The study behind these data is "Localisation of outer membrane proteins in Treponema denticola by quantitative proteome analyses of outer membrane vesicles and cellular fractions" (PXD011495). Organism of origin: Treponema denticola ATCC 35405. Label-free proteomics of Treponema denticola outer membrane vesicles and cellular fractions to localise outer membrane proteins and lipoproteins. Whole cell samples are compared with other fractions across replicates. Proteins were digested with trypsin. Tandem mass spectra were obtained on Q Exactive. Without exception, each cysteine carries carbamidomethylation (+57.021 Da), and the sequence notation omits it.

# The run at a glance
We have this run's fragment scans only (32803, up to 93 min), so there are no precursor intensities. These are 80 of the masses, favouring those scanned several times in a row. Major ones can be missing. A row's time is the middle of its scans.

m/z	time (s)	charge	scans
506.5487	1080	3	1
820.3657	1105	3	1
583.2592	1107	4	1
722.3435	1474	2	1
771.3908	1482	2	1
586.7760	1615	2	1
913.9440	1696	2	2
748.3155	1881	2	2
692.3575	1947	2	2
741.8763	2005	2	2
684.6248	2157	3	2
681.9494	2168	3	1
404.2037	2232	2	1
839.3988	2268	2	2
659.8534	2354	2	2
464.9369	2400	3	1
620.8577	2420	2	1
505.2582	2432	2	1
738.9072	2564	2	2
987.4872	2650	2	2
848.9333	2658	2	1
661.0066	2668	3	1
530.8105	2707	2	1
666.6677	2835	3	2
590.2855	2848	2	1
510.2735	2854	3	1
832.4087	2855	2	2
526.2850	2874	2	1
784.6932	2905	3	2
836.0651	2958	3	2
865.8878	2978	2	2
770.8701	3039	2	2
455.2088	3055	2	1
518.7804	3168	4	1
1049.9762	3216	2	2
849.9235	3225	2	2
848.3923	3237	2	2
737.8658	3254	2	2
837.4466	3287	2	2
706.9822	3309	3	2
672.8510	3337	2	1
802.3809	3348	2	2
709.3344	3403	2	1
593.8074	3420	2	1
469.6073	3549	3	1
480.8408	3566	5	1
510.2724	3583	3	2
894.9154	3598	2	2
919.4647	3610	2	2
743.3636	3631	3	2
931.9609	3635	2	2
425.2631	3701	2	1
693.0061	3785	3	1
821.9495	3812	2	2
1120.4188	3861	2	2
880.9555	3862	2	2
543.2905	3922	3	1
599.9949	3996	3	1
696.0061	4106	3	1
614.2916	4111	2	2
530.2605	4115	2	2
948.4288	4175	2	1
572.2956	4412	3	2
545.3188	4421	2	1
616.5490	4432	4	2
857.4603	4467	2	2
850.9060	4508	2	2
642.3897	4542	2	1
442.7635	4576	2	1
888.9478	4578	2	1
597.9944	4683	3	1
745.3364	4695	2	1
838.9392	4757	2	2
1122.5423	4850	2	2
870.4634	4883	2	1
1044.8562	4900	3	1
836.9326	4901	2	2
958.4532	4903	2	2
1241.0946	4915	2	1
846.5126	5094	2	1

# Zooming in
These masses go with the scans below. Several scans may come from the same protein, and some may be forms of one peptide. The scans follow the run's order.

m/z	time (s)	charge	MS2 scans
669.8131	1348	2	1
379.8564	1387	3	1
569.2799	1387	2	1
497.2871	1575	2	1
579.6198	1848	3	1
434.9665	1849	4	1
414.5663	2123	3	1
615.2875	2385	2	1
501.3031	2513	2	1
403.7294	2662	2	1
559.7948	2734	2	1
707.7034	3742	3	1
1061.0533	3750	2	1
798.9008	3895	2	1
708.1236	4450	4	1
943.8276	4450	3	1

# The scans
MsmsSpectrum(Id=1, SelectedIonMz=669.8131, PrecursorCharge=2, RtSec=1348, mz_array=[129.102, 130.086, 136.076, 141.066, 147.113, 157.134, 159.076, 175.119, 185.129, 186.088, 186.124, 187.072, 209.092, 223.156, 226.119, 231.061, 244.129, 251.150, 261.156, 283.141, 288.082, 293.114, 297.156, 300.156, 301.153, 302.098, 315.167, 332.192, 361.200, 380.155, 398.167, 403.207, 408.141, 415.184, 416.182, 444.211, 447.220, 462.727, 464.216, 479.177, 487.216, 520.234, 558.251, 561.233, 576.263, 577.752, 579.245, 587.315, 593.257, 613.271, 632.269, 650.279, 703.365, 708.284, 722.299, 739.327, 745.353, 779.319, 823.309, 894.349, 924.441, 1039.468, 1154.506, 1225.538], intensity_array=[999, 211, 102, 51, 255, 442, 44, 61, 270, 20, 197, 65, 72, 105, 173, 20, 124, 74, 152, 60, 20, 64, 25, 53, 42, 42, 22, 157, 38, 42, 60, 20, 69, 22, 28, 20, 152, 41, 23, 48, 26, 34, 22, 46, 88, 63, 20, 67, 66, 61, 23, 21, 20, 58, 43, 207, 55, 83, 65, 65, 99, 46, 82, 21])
Best hit: LADDGKYEDANK
Certainty: 0.99
Source protein: Protein-export membrane protein SecF (secF, Q73PW5)
Fragment ions: y1-H2O (129.10), a2 (157.13), b2 (185.13), y1 (147.11), y1-NH3 (130.09), y6 (739.33), int(GK) (186.12), y3 (332.19), y2 (261.16), y4 (447.22), y2-NH3 (244.13), immonium Y (136.08), y8 (924.44), y5 (576.26), y10 (1154.51), int(YED) (408.14), int(AD) (187.07), int(YE) (293.11), y10++ (577.75), y11++ (613.27), b7-H2O (745.35), b3 (300.16), int(YEDA) (479.18), y9 (1039.47), int(AD-CO) (159.08), y6-NH3 (722.30), int(ADD) (302.10), int(DGK) (301.15), y8++ (462.73), y9++ (520.23), int(DGKY) (464.22), y3-NH3 (315.17), b4 (415.18), y5-H2O (558.25), y11 (1225.54), int(DD) (231.06), int(AN) (186.09), int(DDG) (288.08)

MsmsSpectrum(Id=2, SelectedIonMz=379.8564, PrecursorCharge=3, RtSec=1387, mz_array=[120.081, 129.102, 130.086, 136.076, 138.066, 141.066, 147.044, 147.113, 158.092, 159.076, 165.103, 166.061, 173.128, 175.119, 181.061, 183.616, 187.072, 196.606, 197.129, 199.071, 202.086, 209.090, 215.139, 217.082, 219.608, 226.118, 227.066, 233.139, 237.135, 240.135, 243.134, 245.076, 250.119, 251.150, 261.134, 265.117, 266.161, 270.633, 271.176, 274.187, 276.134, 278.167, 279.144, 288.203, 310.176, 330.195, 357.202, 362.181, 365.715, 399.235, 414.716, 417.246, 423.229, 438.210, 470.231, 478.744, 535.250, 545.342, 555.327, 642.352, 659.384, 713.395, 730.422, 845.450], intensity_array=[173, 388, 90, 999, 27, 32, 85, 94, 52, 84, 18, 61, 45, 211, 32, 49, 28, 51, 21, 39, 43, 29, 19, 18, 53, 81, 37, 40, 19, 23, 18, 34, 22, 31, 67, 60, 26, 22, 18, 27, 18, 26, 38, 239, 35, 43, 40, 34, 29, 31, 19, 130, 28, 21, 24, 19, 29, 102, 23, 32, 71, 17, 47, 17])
Best hit: YEDANKELR
Certainty: 0.99
Source protein: Protein-export membrane protein SecF (secF, Q73PW5)
Fragment ions: immonium Y (136.08), y2 (288.20), y1 (175.12), y3 (417.25), y4 (545.34), int(DA-CO) (159.08), y5 (659.38), a2 (265.12), y1-NH3 (158.09), y6 (730.42), y5++ (330.20), y6-NH3++ (357.20), int(ED-H2O) (227.07), int(ED) (245.08), y5-NH3 (642.35), y3-H2O (399.24), y6++ (365.72), int(DA) (187.07), y7++ (423.23), y8-H2O++ (478.74), int(EL-CO) (215.14), y7-NH3++ (414.72), int(ED-CO) (217.08), int(EL) (243.13), y2-NH3 (271.18), y7 (845.45), y6-NH3 (713.40)

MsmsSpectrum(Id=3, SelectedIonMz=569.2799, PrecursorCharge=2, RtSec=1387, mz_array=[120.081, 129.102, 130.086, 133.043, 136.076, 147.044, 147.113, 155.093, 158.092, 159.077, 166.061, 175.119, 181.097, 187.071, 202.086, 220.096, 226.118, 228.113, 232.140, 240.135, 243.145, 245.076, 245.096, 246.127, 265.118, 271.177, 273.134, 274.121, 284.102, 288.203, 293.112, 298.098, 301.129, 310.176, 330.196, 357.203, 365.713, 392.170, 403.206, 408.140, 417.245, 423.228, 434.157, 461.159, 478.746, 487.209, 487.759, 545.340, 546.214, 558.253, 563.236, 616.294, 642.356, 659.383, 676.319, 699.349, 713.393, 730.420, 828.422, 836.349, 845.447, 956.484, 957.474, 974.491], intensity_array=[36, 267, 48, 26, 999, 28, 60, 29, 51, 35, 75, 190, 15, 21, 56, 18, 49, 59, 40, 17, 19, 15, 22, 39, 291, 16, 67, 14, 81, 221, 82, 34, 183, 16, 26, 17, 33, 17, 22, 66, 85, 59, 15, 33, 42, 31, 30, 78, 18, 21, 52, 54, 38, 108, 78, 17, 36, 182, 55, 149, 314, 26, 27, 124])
The same neutral mass as scan 2, at another charge and at about the same time. The peaks in common include scan 2's y3, y4, y5, y5++, y6, y6++, y7 and y7++.
Best hit: YEDANKELR
Certainty: 0.99
Source protein: Protein-export membrane protein SecF (secF, Q73PW5)
Fragment ions: immonium Y (136.08), y7 (845.45), a2 (265.12), y2 (288.20), y1 (175.12), y6 (730.42), y8 (974.49), y5 (659.38), y3 (417.25), b2 (293.11), y4 (545.34), b3 (408.14), y7++ (423.23), y7-NH3 (828.42), y1-NH3 (158.09), y8-H2O++ (478.75), y5-NH3 (642.36), y6-NH3 (713.39), int(DA-CO) (159.08), y6++ (365.71), y8-H2O (956.48), y5++ (330.20), int(DA) (187.07), int(NK) (243.15), y6-NH3++ (357.20), y2-NH3 (271.18), int(ED) (245.08)

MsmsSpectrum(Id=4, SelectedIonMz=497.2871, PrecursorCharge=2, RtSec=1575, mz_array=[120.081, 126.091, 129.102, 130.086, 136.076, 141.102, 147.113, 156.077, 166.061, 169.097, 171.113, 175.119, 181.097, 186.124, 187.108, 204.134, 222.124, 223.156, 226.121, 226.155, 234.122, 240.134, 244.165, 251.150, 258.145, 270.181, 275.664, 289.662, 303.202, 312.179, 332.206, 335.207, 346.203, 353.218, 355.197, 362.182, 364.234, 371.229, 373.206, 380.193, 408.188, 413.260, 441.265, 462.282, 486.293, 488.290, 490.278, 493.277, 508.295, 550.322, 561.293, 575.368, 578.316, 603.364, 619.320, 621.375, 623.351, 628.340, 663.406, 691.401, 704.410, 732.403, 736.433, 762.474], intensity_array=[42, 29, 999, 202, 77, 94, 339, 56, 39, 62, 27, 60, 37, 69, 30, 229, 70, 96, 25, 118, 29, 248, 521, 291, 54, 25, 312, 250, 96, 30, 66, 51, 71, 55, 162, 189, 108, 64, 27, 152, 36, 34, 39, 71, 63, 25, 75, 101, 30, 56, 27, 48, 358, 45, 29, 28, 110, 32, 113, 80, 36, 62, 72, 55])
Best hit: EKIHLEPK
Certainty: 0.90
Source protein: Protein-export membrane protein SecF (secF, Q73PW5)
Fragment ions: y1-H2O (129.10), y2 (244.17), y1 (147.11), b2-H2O (240.13), y1-NH3 (130.09), int(HLE-H2O) (362.18), y3-H2O (355.20), int(HLE) (380.19), y2-H2O (226.16), y5 (623.35), int(IHL) (364.23), int(IHLE) (493.28), b4-H2O (490.28), y6 (736.43), b3 (371.23), y4 (486.29), b6-H2O (732.40), b3-H2O (353.22), b2 (258.15), b5-H2O (603.36), y5++ (312.18), b5 (621.38), y3 (373.21), precursor-H2O++ (488.29)

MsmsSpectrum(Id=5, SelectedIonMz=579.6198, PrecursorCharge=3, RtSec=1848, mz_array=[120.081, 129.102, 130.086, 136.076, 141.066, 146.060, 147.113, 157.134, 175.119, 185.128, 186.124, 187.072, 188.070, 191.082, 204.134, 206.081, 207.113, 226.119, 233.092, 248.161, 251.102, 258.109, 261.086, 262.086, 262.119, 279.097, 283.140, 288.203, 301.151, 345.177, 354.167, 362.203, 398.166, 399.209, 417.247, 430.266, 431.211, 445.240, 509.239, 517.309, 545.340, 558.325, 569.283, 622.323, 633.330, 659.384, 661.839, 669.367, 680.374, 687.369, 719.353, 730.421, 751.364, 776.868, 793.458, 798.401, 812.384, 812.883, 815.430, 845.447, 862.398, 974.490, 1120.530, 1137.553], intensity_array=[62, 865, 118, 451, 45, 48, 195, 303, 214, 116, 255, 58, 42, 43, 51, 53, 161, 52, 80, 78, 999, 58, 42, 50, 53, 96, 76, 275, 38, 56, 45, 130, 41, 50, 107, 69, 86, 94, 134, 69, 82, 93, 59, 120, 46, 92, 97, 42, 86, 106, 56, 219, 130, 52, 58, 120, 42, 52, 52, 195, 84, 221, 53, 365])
Compared with scan 1, this peptide measures about 398.23 Da heavier. Recurring here: that scan's b2. Shifted by that mass: scan 1's y1 to 545.34 (y4 here), y2 to 659.38 (y5 here), y3 to 730.42 (y6 here), y4 to 845.45 (y7 here), y5 to 974.49 (y8 here).
Best hit: LADDGKYEDANKELR
Certainty: 0.99
Source protein: Protein-export membrane protein SecF (secF, Q73PW5)
Fragment ions: immonium Y (136.08), y9 (1137.55), a2 (157.13), y2 (288.20), y8 (974.49), y6 (730.42), y1 (175.12), y7 (845.45), b2 (185.13), y3 (417.25), y11++ (661.84), y5 (659.38), y4 (545.34), y9++ (569.28), y12++ (719.35), y9-NH3 (1120.53), y13++ (776.87), y14++ iso1 (812.88), y10++ (633.33), y14++ (812.38), int(DGK) (301.15)

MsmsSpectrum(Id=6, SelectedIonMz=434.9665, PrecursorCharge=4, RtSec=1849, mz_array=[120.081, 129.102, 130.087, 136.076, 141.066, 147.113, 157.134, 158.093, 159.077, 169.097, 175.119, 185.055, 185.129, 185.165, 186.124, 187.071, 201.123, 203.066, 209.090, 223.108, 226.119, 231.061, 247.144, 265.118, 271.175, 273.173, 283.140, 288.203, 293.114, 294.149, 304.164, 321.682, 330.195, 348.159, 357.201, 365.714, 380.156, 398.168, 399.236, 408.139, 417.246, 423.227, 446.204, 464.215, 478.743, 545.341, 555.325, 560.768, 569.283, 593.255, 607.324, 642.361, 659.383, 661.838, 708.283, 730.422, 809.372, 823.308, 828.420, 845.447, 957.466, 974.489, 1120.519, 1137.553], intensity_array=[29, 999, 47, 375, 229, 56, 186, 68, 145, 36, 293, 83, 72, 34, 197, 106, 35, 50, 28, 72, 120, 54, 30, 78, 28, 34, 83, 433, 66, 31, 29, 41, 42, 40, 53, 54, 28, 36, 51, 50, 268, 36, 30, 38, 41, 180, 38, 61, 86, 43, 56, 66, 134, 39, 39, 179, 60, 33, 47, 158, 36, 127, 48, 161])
The same neutral mass as scan 5, in a different charge state and at about the same time. Recurring here: scan 5's y4, y5, y6, y7, y8, y9, y9++ and y11++.
Best hit: LADDGKYEDANKELR
Certainty: 0.99
Source protein: Protein-export membrane protein SecF (secF, Q73PW5)
Fragment ions: y2 (288.20), immonium Y (136.08), y1 (175.12), y3 (417.25), int(GK) (186.12), a2 (157.13), y4 (545.34), y6 (730.42), y9 (1137.55), y7 (845.45), int(AD-CO) (159.08), y5 (659.38), y8 (974.49), int(AD) (187.07), y9++ (569.28), int(YE-CO) (265.12), b2 (185.13), y1-NH3 (158.09), y5-NH3 (642.36), int(YE) (293.11), y9-NH3++ (560.77), y6++ (365.71), int(DD) (231.06), y6-NH3++ (357.20), y3-H2O (399.24), int(DD-CO) (203.07), int(YED) (408.14), y9-NH3 (1120.52), y7-NH3 (828.42), y5++ (330.20), y8-H2O++ (478.74), y5-NH3++ (321.68), y11++ (661.84), int(DGKY) (464.22), y8-NH3 (957.47), y7++ (423.23), y4++ (273.17), y2-NH3 (271.18)

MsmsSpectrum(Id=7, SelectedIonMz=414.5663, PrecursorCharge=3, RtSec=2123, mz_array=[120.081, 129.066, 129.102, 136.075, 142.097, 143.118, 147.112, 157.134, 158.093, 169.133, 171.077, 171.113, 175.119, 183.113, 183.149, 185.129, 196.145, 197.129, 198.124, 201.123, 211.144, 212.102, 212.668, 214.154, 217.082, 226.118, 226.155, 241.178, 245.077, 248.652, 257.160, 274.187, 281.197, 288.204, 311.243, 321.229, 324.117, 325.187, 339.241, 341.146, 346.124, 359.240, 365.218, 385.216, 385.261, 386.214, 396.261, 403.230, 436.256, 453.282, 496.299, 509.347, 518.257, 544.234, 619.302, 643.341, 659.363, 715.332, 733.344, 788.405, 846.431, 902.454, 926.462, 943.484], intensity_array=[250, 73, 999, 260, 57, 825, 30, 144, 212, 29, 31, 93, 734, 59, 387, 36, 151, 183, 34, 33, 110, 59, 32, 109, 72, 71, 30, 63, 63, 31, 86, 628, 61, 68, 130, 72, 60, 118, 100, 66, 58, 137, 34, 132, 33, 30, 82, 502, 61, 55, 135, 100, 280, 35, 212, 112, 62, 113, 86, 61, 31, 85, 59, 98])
Best hit: GLKPINTDEVR
Certainty: 0.99
Source protein: Protein-export membrane protein SecF (secF, Q73PW5)
Fragment ions: a2 (143.12), y1 (175.12), y2 (274.19), y3 (403.23), int(PI-CO) (183.15), y4 (518.26), y1-NH3 (158.09), y5 (619.30), y3-H2O (385.22), int(PIN) (325.19), y6-H2O (715.33), int(PI) (211.14), int(LKP) (339.24), b5 (509.35), y8 (943.48), b2 (171.11), y2-NH3 (257.16), y6 (733.34), b4 (396.26), int(TD) (217.08), int(DE) (245.08), b3-H2O (281.20), y8-NH3 (926.46), int(TDE) (346.12), int(KPIN) (453.28), y7 (846.43), int(KP) (226.16)

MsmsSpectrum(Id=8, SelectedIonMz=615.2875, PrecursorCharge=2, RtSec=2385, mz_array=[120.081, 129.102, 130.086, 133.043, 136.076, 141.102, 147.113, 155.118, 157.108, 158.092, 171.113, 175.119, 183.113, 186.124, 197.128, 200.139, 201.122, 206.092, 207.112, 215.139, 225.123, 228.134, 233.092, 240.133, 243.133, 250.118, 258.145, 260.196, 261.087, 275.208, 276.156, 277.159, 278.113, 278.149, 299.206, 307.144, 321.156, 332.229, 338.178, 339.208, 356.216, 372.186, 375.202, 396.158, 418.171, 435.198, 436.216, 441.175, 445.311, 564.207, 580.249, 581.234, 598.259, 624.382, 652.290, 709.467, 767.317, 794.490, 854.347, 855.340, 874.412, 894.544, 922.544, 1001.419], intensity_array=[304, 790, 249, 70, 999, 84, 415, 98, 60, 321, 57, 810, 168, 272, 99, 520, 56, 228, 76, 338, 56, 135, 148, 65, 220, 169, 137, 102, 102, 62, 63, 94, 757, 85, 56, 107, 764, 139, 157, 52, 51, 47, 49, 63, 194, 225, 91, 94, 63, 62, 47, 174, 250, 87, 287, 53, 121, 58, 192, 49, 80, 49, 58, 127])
Best hit: NLFSN(deam)SESSSR picked at isotope +1
Certainty: 0.90
Source protein: Protein-export membrane protein SecF (secF, Q73PW5)
Fragment ions: y1 (175.12), a2 (200.14), y1-NH3 (158.09), immonium F (120.08), y6 (652.29), y8 (854.35), b2 (228.13), y9 (1001.42), y7 (767.32), y4 (436.22), y1-H2O (157.11), b3 (375.20)

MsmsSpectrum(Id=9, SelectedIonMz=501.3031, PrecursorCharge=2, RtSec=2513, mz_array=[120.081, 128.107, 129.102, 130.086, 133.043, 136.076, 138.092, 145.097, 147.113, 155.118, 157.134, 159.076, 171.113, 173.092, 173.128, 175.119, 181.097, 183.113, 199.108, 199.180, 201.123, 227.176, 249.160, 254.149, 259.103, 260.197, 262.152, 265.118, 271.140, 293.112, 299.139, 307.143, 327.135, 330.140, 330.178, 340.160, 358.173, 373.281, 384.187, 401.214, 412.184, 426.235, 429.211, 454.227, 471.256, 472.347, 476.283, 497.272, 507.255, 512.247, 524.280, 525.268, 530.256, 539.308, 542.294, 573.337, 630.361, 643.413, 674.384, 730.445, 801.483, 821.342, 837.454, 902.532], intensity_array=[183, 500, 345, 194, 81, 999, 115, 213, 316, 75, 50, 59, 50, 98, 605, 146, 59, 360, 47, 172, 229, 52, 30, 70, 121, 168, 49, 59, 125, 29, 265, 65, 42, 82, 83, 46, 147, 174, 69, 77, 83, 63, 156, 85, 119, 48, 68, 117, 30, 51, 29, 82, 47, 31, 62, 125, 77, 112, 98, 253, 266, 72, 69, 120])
Best hit: VTASGNVLLK
Certainty: 0.99
Source protein: Protein-export membrane protein SecF (secF, Q73PW5)
Fragment ions: a2 (173.13), b2-H2O (183.11), y1-H2O (129.10), y1 (147.11), y8 (801.48), y7 (730.45), b2 (201.12), y1-NH3 (130.09), y3 (373.28), y2 (260.20), int(SGNV) (358.17), int(GNV) (271.14), int(SGN) (259.10), y9 (902.53), y6 (643.41), int(ASGN) (330.14), b3-H2O (254.15), b6-H2O (512.25), y4 (472.35), b6 (530.26)

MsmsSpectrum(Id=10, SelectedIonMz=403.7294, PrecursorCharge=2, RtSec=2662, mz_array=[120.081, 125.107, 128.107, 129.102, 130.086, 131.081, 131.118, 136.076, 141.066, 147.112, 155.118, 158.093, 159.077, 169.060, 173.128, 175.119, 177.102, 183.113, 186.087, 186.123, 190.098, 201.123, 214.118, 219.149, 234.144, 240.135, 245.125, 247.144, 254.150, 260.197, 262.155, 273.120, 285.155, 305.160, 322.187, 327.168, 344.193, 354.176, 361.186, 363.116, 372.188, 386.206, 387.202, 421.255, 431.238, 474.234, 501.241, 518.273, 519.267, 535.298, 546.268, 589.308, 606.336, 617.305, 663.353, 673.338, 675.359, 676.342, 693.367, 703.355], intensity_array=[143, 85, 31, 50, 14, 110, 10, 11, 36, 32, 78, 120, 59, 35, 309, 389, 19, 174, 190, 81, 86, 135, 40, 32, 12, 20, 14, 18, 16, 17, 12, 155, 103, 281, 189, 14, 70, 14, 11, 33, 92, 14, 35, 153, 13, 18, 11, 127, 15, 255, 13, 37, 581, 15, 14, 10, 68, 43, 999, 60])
Best hit: LSANVFR
Certainty: 0.99
Source protein: Protein-export membrane protein SecF (secF, Q73PW5)
Fragment ions: y6 (693.37), y5 (606.34), y1 (175.12), a2 (173.13), y2-NH3 (305.16), y4 (535.30), int(AN) (186.09), y2 (322.19), b2-H2O (183.11), int(SAN) (273.12), y3 (421.26), immonium F (120.08), b2 (201.12), y4-NH3 (518.27), y1-NH3 (158.09), int(SA-CO) (131.08), int(ANV) (285.16), int(SANV) (372.19), int(NV-CO) (186.12), y6-H2O (675.36), int(SA) (159.08), y6-NH3 (676.34), int(NV) (214.12), y5-NH3 (589.31), int(SA-H2O) (141.07), int(VF-CO) (219.15), int(VF) (247.14), b3-H2O (254.15), b4 (386.21), int(NVF) (361.19)

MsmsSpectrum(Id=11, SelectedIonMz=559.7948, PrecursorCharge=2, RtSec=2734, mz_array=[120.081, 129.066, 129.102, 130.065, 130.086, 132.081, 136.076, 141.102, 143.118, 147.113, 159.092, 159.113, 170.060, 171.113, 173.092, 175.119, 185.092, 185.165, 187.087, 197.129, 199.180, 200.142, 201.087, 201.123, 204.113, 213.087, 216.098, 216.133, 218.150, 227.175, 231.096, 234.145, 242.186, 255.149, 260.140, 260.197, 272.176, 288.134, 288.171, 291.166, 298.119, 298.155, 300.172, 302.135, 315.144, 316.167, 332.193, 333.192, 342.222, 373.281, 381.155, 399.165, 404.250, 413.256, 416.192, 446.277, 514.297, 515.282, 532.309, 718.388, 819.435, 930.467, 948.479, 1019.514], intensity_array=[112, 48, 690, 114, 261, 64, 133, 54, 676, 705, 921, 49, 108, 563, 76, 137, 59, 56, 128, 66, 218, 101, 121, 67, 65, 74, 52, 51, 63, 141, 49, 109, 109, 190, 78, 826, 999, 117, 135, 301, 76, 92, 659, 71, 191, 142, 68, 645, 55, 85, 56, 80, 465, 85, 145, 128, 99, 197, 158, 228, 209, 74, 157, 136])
Best hit: VAETWQLGSK
Certainty: 0.99
Source protein: TPM domain-containing protein (TDE_2527, Q73JW0)
Fragment ions: immonium W (159.09), y1 (147.11), y1-H2O (129.10), a2 (143.12), b2 (171.11), y4 (404.25), y3 (291.17), y1-NH3 (130.09), y6 (718.39), y7 (819.44), y5-NH3 (515.28), int(WQ) (315.14), y5 (532.31), y8 (948.48), int(TWQ) (416.19), y9 (1019.51), int(AE) (201.09), int(TW) (288.13), y2 (234.15), y5-H2O (514.30), int(TW-CO) (260.14), int(AE-CO) (173.09), y8-H2O (930.47), int(ET-H2O) (213.09), int(AET) (302.14), y2-H2O (216.13), int(ET) (231.10)

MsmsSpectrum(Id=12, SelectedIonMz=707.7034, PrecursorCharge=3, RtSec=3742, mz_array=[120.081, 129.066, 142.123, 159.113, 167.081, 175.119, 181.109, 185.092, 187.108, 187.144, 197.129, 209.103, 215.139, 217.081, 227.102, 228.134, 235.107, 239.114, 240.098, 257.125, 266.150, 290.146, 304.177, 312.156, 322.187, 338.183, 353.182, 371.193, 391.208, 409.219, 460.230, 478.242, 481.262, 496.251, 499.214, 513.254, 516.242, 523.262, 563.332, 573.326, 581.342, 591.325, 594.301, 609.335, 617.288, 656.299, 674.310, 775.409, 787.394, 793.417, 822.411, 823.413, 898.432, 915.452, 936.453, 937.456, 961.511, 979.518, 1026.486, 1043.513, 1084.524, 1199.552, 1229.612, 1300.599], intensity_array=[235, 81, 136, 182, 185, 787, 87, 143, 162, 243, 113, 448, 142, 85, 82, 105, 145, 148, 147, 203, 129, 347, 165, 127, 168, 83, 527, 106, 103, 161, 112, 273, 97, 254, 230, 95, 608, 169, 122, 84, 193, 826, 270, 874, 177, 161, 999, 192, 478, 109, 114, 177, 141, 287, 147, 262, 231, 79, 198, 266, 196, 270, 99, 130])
Best hit: HALSSIPSVSVQQLGTPEDR
Certainty: 0.99
Source protein: Protein-export membrane protein SecF (secF, Q73PW5)
Fragment ions: y6 (674.31), b6 (609.34), b6-H2O (591.33), y1 (175.12), y4 (516.24), y7 (787.39), b2 (209.10), y2 (290.15), y8 (915.45), b5-H2O (478.24), y9 (1043.51), b5 (496.25), b10-H2O (961.51), y4-NH3 (499.21), int(QQ) (257.13), y9-NH3 (1026.49), a6 (581.34), b8-H2O (775.41), int(PS-H2O) (167.08), int(SV-CO) (159.11), y5 (617.29), b3 (322.19), b3-H2O (304.18), int(SV) (187.11), y6-H2O (656.30), b4 (409.22), int(PS) (185.09), y8-NH3 (898.43), b8 (793.42), int(PSVS) (371.19), int(VQ) (228.13), b4-H2O (391.21), y11 (1229.61), b10-H2O++ (481.26), y9-H2O++ (513.25), a2 (181.11), int(PE) (227.10), b10 (979.52)
Probably co-isolated: ITDFNDLAANYR, 2+, precursor 706.85. Ions: b2 (215.14), y2 (338.18), y4 (523.26), y5 (594.30), y7 (822.41), y8 (936.45)

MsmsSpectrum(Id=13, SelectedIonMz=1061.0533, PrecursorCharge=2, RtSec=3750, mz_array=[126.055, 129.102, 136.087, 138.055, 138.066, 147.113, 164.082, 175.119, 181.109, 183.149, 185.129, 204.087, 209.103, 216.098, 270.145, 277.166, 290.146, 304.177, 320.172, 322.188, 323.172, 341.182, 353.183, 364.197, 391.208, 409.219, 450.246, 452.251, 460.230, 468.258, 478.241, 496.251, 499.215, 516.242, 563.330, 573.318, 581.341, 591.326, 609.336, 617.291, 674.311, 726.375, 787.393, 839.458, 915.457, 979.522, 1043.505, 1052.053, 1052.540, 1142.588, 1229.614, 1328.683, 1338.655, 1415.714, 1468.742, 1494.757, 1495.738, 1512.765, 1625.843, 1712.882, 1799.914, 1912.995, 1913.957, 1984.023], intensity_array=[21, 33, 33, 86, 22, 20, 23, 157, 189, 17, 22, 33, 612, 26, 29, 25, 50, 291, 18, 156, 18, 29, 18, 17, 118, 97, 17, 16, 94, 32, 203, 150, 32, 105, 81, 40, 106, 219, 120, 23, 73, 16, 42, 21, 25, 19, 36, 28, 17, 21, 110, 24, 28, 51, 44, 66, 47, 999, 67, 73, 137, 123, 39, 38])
Same neutral mass as scan 12, at another charge and at about the same time. The peaks in common include scan 12's y2, y4, y5, y6, y7, y8, y9 and y11.
Best hit: HALSSIPSVSVQQLGTPEDR
Certainty: 0.99
Source protein: Protein-export membrane protein SecF (secF, Q73PW5)
Fragment ions: y14 (1512.77), b2 (209.10), b3-H2O (304.18), b6-H2O (591.33), b5-H2O (478.24), a2 (181.11), y1 (175.12), b3 (322.19), b5 (496.25), y17 (1799.91), y18 (1913.00), b6 (609.34), b4-H2O (391.21), y11 (1229.61), a6 (581.34), y4 (516.24), b4 (409.22), y16 (1712.88), y6 (674.31), y15 (1625.84), y14-H2O (1494.76), y13 (1415.71), y2 (290.15), y14-NH3 (1495.74), y7 (787.39), y19 (1984.02), y9 (1043.51), y4-NH3 (499.22), a5 (468.26), precursor-H2O++ (1052.05), y8 (915.46), y12 (1328.68), y5 (617.29), int(AL) (185.13), y10 (1142.59), b10 (979.52), precursor-NH3++ (1052.54)

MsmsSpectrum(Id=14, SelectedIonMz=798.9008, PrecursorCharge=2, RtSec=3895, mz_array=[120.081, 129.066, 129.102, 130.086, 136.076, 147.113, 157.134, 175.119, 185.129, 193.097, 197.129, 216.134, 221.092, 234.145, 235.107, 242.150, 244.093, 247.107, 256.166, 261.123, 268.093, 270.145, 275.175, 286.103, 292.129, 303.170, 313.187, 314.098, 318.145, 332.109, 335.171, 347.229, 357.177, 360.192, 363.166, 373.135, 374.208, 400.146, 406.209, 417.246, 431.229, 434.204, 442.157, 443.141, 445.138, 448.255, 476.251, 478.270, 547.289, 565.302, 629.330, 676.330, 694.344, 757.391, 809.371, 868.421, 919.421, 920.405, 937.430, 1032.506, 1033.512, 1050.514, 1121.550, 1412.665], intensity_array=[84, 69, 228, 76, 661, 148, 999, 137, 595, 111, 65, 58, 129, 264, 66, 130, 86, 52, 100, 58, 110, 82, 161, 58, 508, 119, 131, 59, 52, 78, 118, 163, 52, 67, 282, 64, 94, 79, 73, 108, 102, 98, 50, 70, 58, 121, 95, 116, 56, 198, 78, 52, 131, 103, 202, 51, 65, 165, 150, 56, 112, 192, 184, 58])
Best hit: AIAGYALQDESMLSK
Certainty: 0.99
Source protein: TPM domain-containing protein (TDE_2527, Q73JW0)
Fragment ions: a2 (157.13), immonium Y (136.08), b2 (185.13), int(AGY) (292.13), int(AGYA) (363.17), y2 (234.15), y1-H2O (129.10), y7 (809.37), y5 (565.30), y9 (1050.51), y10 (1121.55), y8-NH3 (920.41), y3 (347.23), y8 (937.43), y1 (147.11), y6 (694.34), b4 (313.19), int(LQ) (242.15), int(GY) (221.09), a5 (448.26), y4 (478.27), int(GY-CO) (193.10), b3 (256.17), b5 (476.25), int(QD) (244.09), int(DES) (332.11), y1-NH3 (130.09), int(AG) (129.07), int(YA) (235.11), y8-H2O (919.42), int(QDE) (373.14), int(DES-H2O) (314.10), y13 (1412.67), y2-H2O (216.13), b10 (1032.51), b6 (547.29), y6-H2O (676.33), int(LQD) (357.18)

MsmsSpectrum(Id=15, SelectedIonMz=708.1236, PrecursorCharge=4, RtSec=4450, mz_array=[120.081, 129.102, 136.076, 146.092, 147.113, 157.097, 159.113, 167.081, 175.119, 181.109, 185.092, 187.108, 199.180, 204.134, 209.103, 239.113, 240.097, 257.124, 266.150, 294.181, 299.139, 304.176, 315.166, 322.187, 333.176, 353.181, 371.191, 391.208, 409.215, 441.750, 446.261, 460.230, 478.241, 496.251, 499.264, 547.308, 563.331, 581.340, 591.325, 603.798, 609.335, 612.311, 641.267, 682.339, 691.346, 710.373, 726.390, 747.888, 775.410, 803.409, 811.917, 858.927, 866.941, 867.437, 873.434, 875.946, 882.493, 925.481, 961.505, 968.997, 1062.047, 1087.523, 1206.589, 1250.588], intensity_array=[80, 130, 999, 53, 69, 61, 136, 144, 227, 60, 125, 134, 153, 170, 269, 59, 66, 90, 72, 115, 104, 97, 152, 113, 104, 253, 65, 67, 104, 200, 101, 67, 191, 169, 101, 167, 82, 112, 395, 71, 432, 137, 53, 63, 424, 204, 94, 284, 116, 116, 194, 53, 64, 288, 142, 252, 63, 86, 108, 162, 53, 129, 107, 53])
Best hit: HALSSIPSVSVQQLGTPEDRYFQIR picked at isotope +1
Certainty: 0.99
Source protein: Protein-export membrane protein SecF (secF, Q73PW5)
Fragment ions: immonium Y (136.08), b6 (609.34), y11++ (691.35), b6-H2O (591.33), y14-NH3++ (867.44), y12++ (747.89), b2 (209.10), y14++ (875.95), y1 (175.12), y6++ (441.75), y13++ (811.92), b5-H2O (478.24), b5 (496.25), y16++ (969.00), int(SVQ) (315.17), int(PS-H2O) (167.08), y9++ (612.31), int(SV-CO) (159.11), int(SV) (187.11), int(PS) (185.09), b8-H2O (775.41), y13-NH3++ (803.41), b3 (322.19), a6 (581.34), b10-H2O (961.51), y9-NH3 (1206.59), y7+++ (333.18), b4 (409.22), y7++ (499.26), b3-H2O (304.18), y5 (726.39), int(QQ) (257.12), y15++ (925.48), y4 (563.33), immonium F (120.08), y9-NH3++ (603.80), b4-H2O (391.21), int(PSVS) (371.19), y14-H2O++ (866.94), y11-H2O++ (682.34), y6 (882.49), int(PS-CO) (157.10), a2 (181.11), y18++ (1062.05)

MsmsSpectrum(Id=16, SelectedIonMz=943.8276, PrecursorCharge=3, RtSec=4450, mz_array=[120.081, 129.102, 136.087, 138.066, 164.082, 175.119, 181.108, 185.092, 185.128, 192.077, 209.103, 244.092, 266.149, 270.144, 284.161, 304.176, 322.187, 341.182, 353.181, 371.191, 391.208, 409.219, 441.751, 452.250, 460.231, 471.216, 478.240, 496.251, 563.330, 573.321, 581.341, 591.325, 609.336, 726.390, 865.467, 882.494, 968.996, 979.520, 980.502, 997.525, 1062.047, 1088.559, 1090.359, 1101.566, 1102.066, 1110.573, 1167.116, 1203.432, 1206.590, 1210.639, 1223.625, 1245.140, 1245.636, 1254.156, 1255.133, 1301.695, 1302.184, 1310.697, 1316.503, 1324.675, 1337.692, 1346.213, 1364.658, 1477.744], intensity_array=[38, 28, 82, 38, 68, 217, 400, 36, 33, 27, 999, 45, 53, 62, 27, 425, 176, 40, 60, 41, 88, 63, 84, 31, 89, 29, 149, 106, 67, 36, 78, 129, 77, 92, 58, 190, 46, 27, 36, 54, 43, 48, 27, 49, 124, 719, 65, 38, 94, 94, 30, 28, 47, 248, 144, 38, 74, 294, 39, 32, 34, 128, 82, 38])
Best hit: HALSSIPSVSVQQLGTPEDRYFQIR picked at isotope +1
Certainty: 0.99
Source protein: Protein-export membrane protein SecF (secF, Q73PW5)
Fragment ions: b2 (209.10), y19++ (1110.57), b3-H2O (304.18), a2 (181.11), y23++ (1310.70), y22++ (1254.16), y1 (175.12), y6 (882.49), b3 (322.19), b5-H2O (478.24), b6-H2O (591.33), y24++ (1346.21), y19-NH3++ (1102.07), b5 (496.25), y21++ (1210.64), y9-NH3 (1206.59), y5 (726.39), b4-H2O (391.21), y6++ (441.75), y11-NH3 (1364.66), a6 (581.34), b6 (609.34), y23-NH3++ (1302.18), y4 (563.33), y20++ (1167.12), b4 (409.22), y6-NH3 (865.47), y7 (997.53), int(PSV-H2O) (266.15), y19-H2O++ (1101.57), y22-NH3++ (1245.64), y16++ (969.00), y18++ (1062.05), int(PSVS) (371.19), y23-H2O++ (1301.70), y12-NH3 (1477.74), immonium F (120.08), int(PS) (185.09), y7-NH3 (980.50), y24-NH3++ (1337.69), int(AL) (185.13), y10 (1324.68), y9 (1223.63), y22-H2O++ (1245.14), int(PSV) (284.16), b10 (979.52)

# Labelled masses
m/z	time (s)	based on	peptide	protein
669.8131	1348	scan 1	LADDGKYEDANK	secF
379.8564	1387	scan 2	YEDANKELR	secF
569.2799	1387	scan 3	YEDANKELR	secF
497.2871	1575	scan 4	EKIHLEPK	secF
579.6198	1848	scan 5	LADDGKYEDANKELR	secF
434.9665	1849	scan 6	LADDGKYEDANKELR	secF
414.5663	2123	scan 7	GLKPINTDEVR	secF
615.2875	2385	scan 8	NLFSN(deam)SESSSR picked at isotope +1	secF
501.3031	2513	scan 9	VTASGNVLLK	secF
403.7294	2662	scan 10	LSANVFR	secF
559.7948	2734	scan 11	VAETWQLGSK	TPM domain-containing protein (Q73JW0)
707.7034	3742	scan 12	HALSSIPSVSVQQLGTPEDR	secF
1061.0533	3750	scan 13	HALSSIPSVSVQQLGTPEDR	secF
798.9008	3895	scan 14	AIAGYALQDESMLSK	TPM domain-containing protein (Q73JW0)
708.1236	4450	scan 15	HALSSIPSVSVQQLGTPEDRYFQIR picked at isotope +1	secF
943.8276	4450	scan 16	HALSSIPSVSVQQLGTPEDRYFQIR picked at isotope +1	secF

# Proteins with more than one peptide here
- Scans 1, 2, 3, 4, 5, 6, 7, 8, 9, 10, 12, 13, 15 and 16: 10 peptides of Protein-export membrane protein SecF (secF, Q73PW5). These scans cover residues 115-142, 149-199 and 312-319 of its 413 residues.
- Scans 11 and 14: 2 peptides of TPM domain-containing protein (TDE_2527, Q73JW0). These scans cover residues 81-90 and 151-165 of its 256 residues.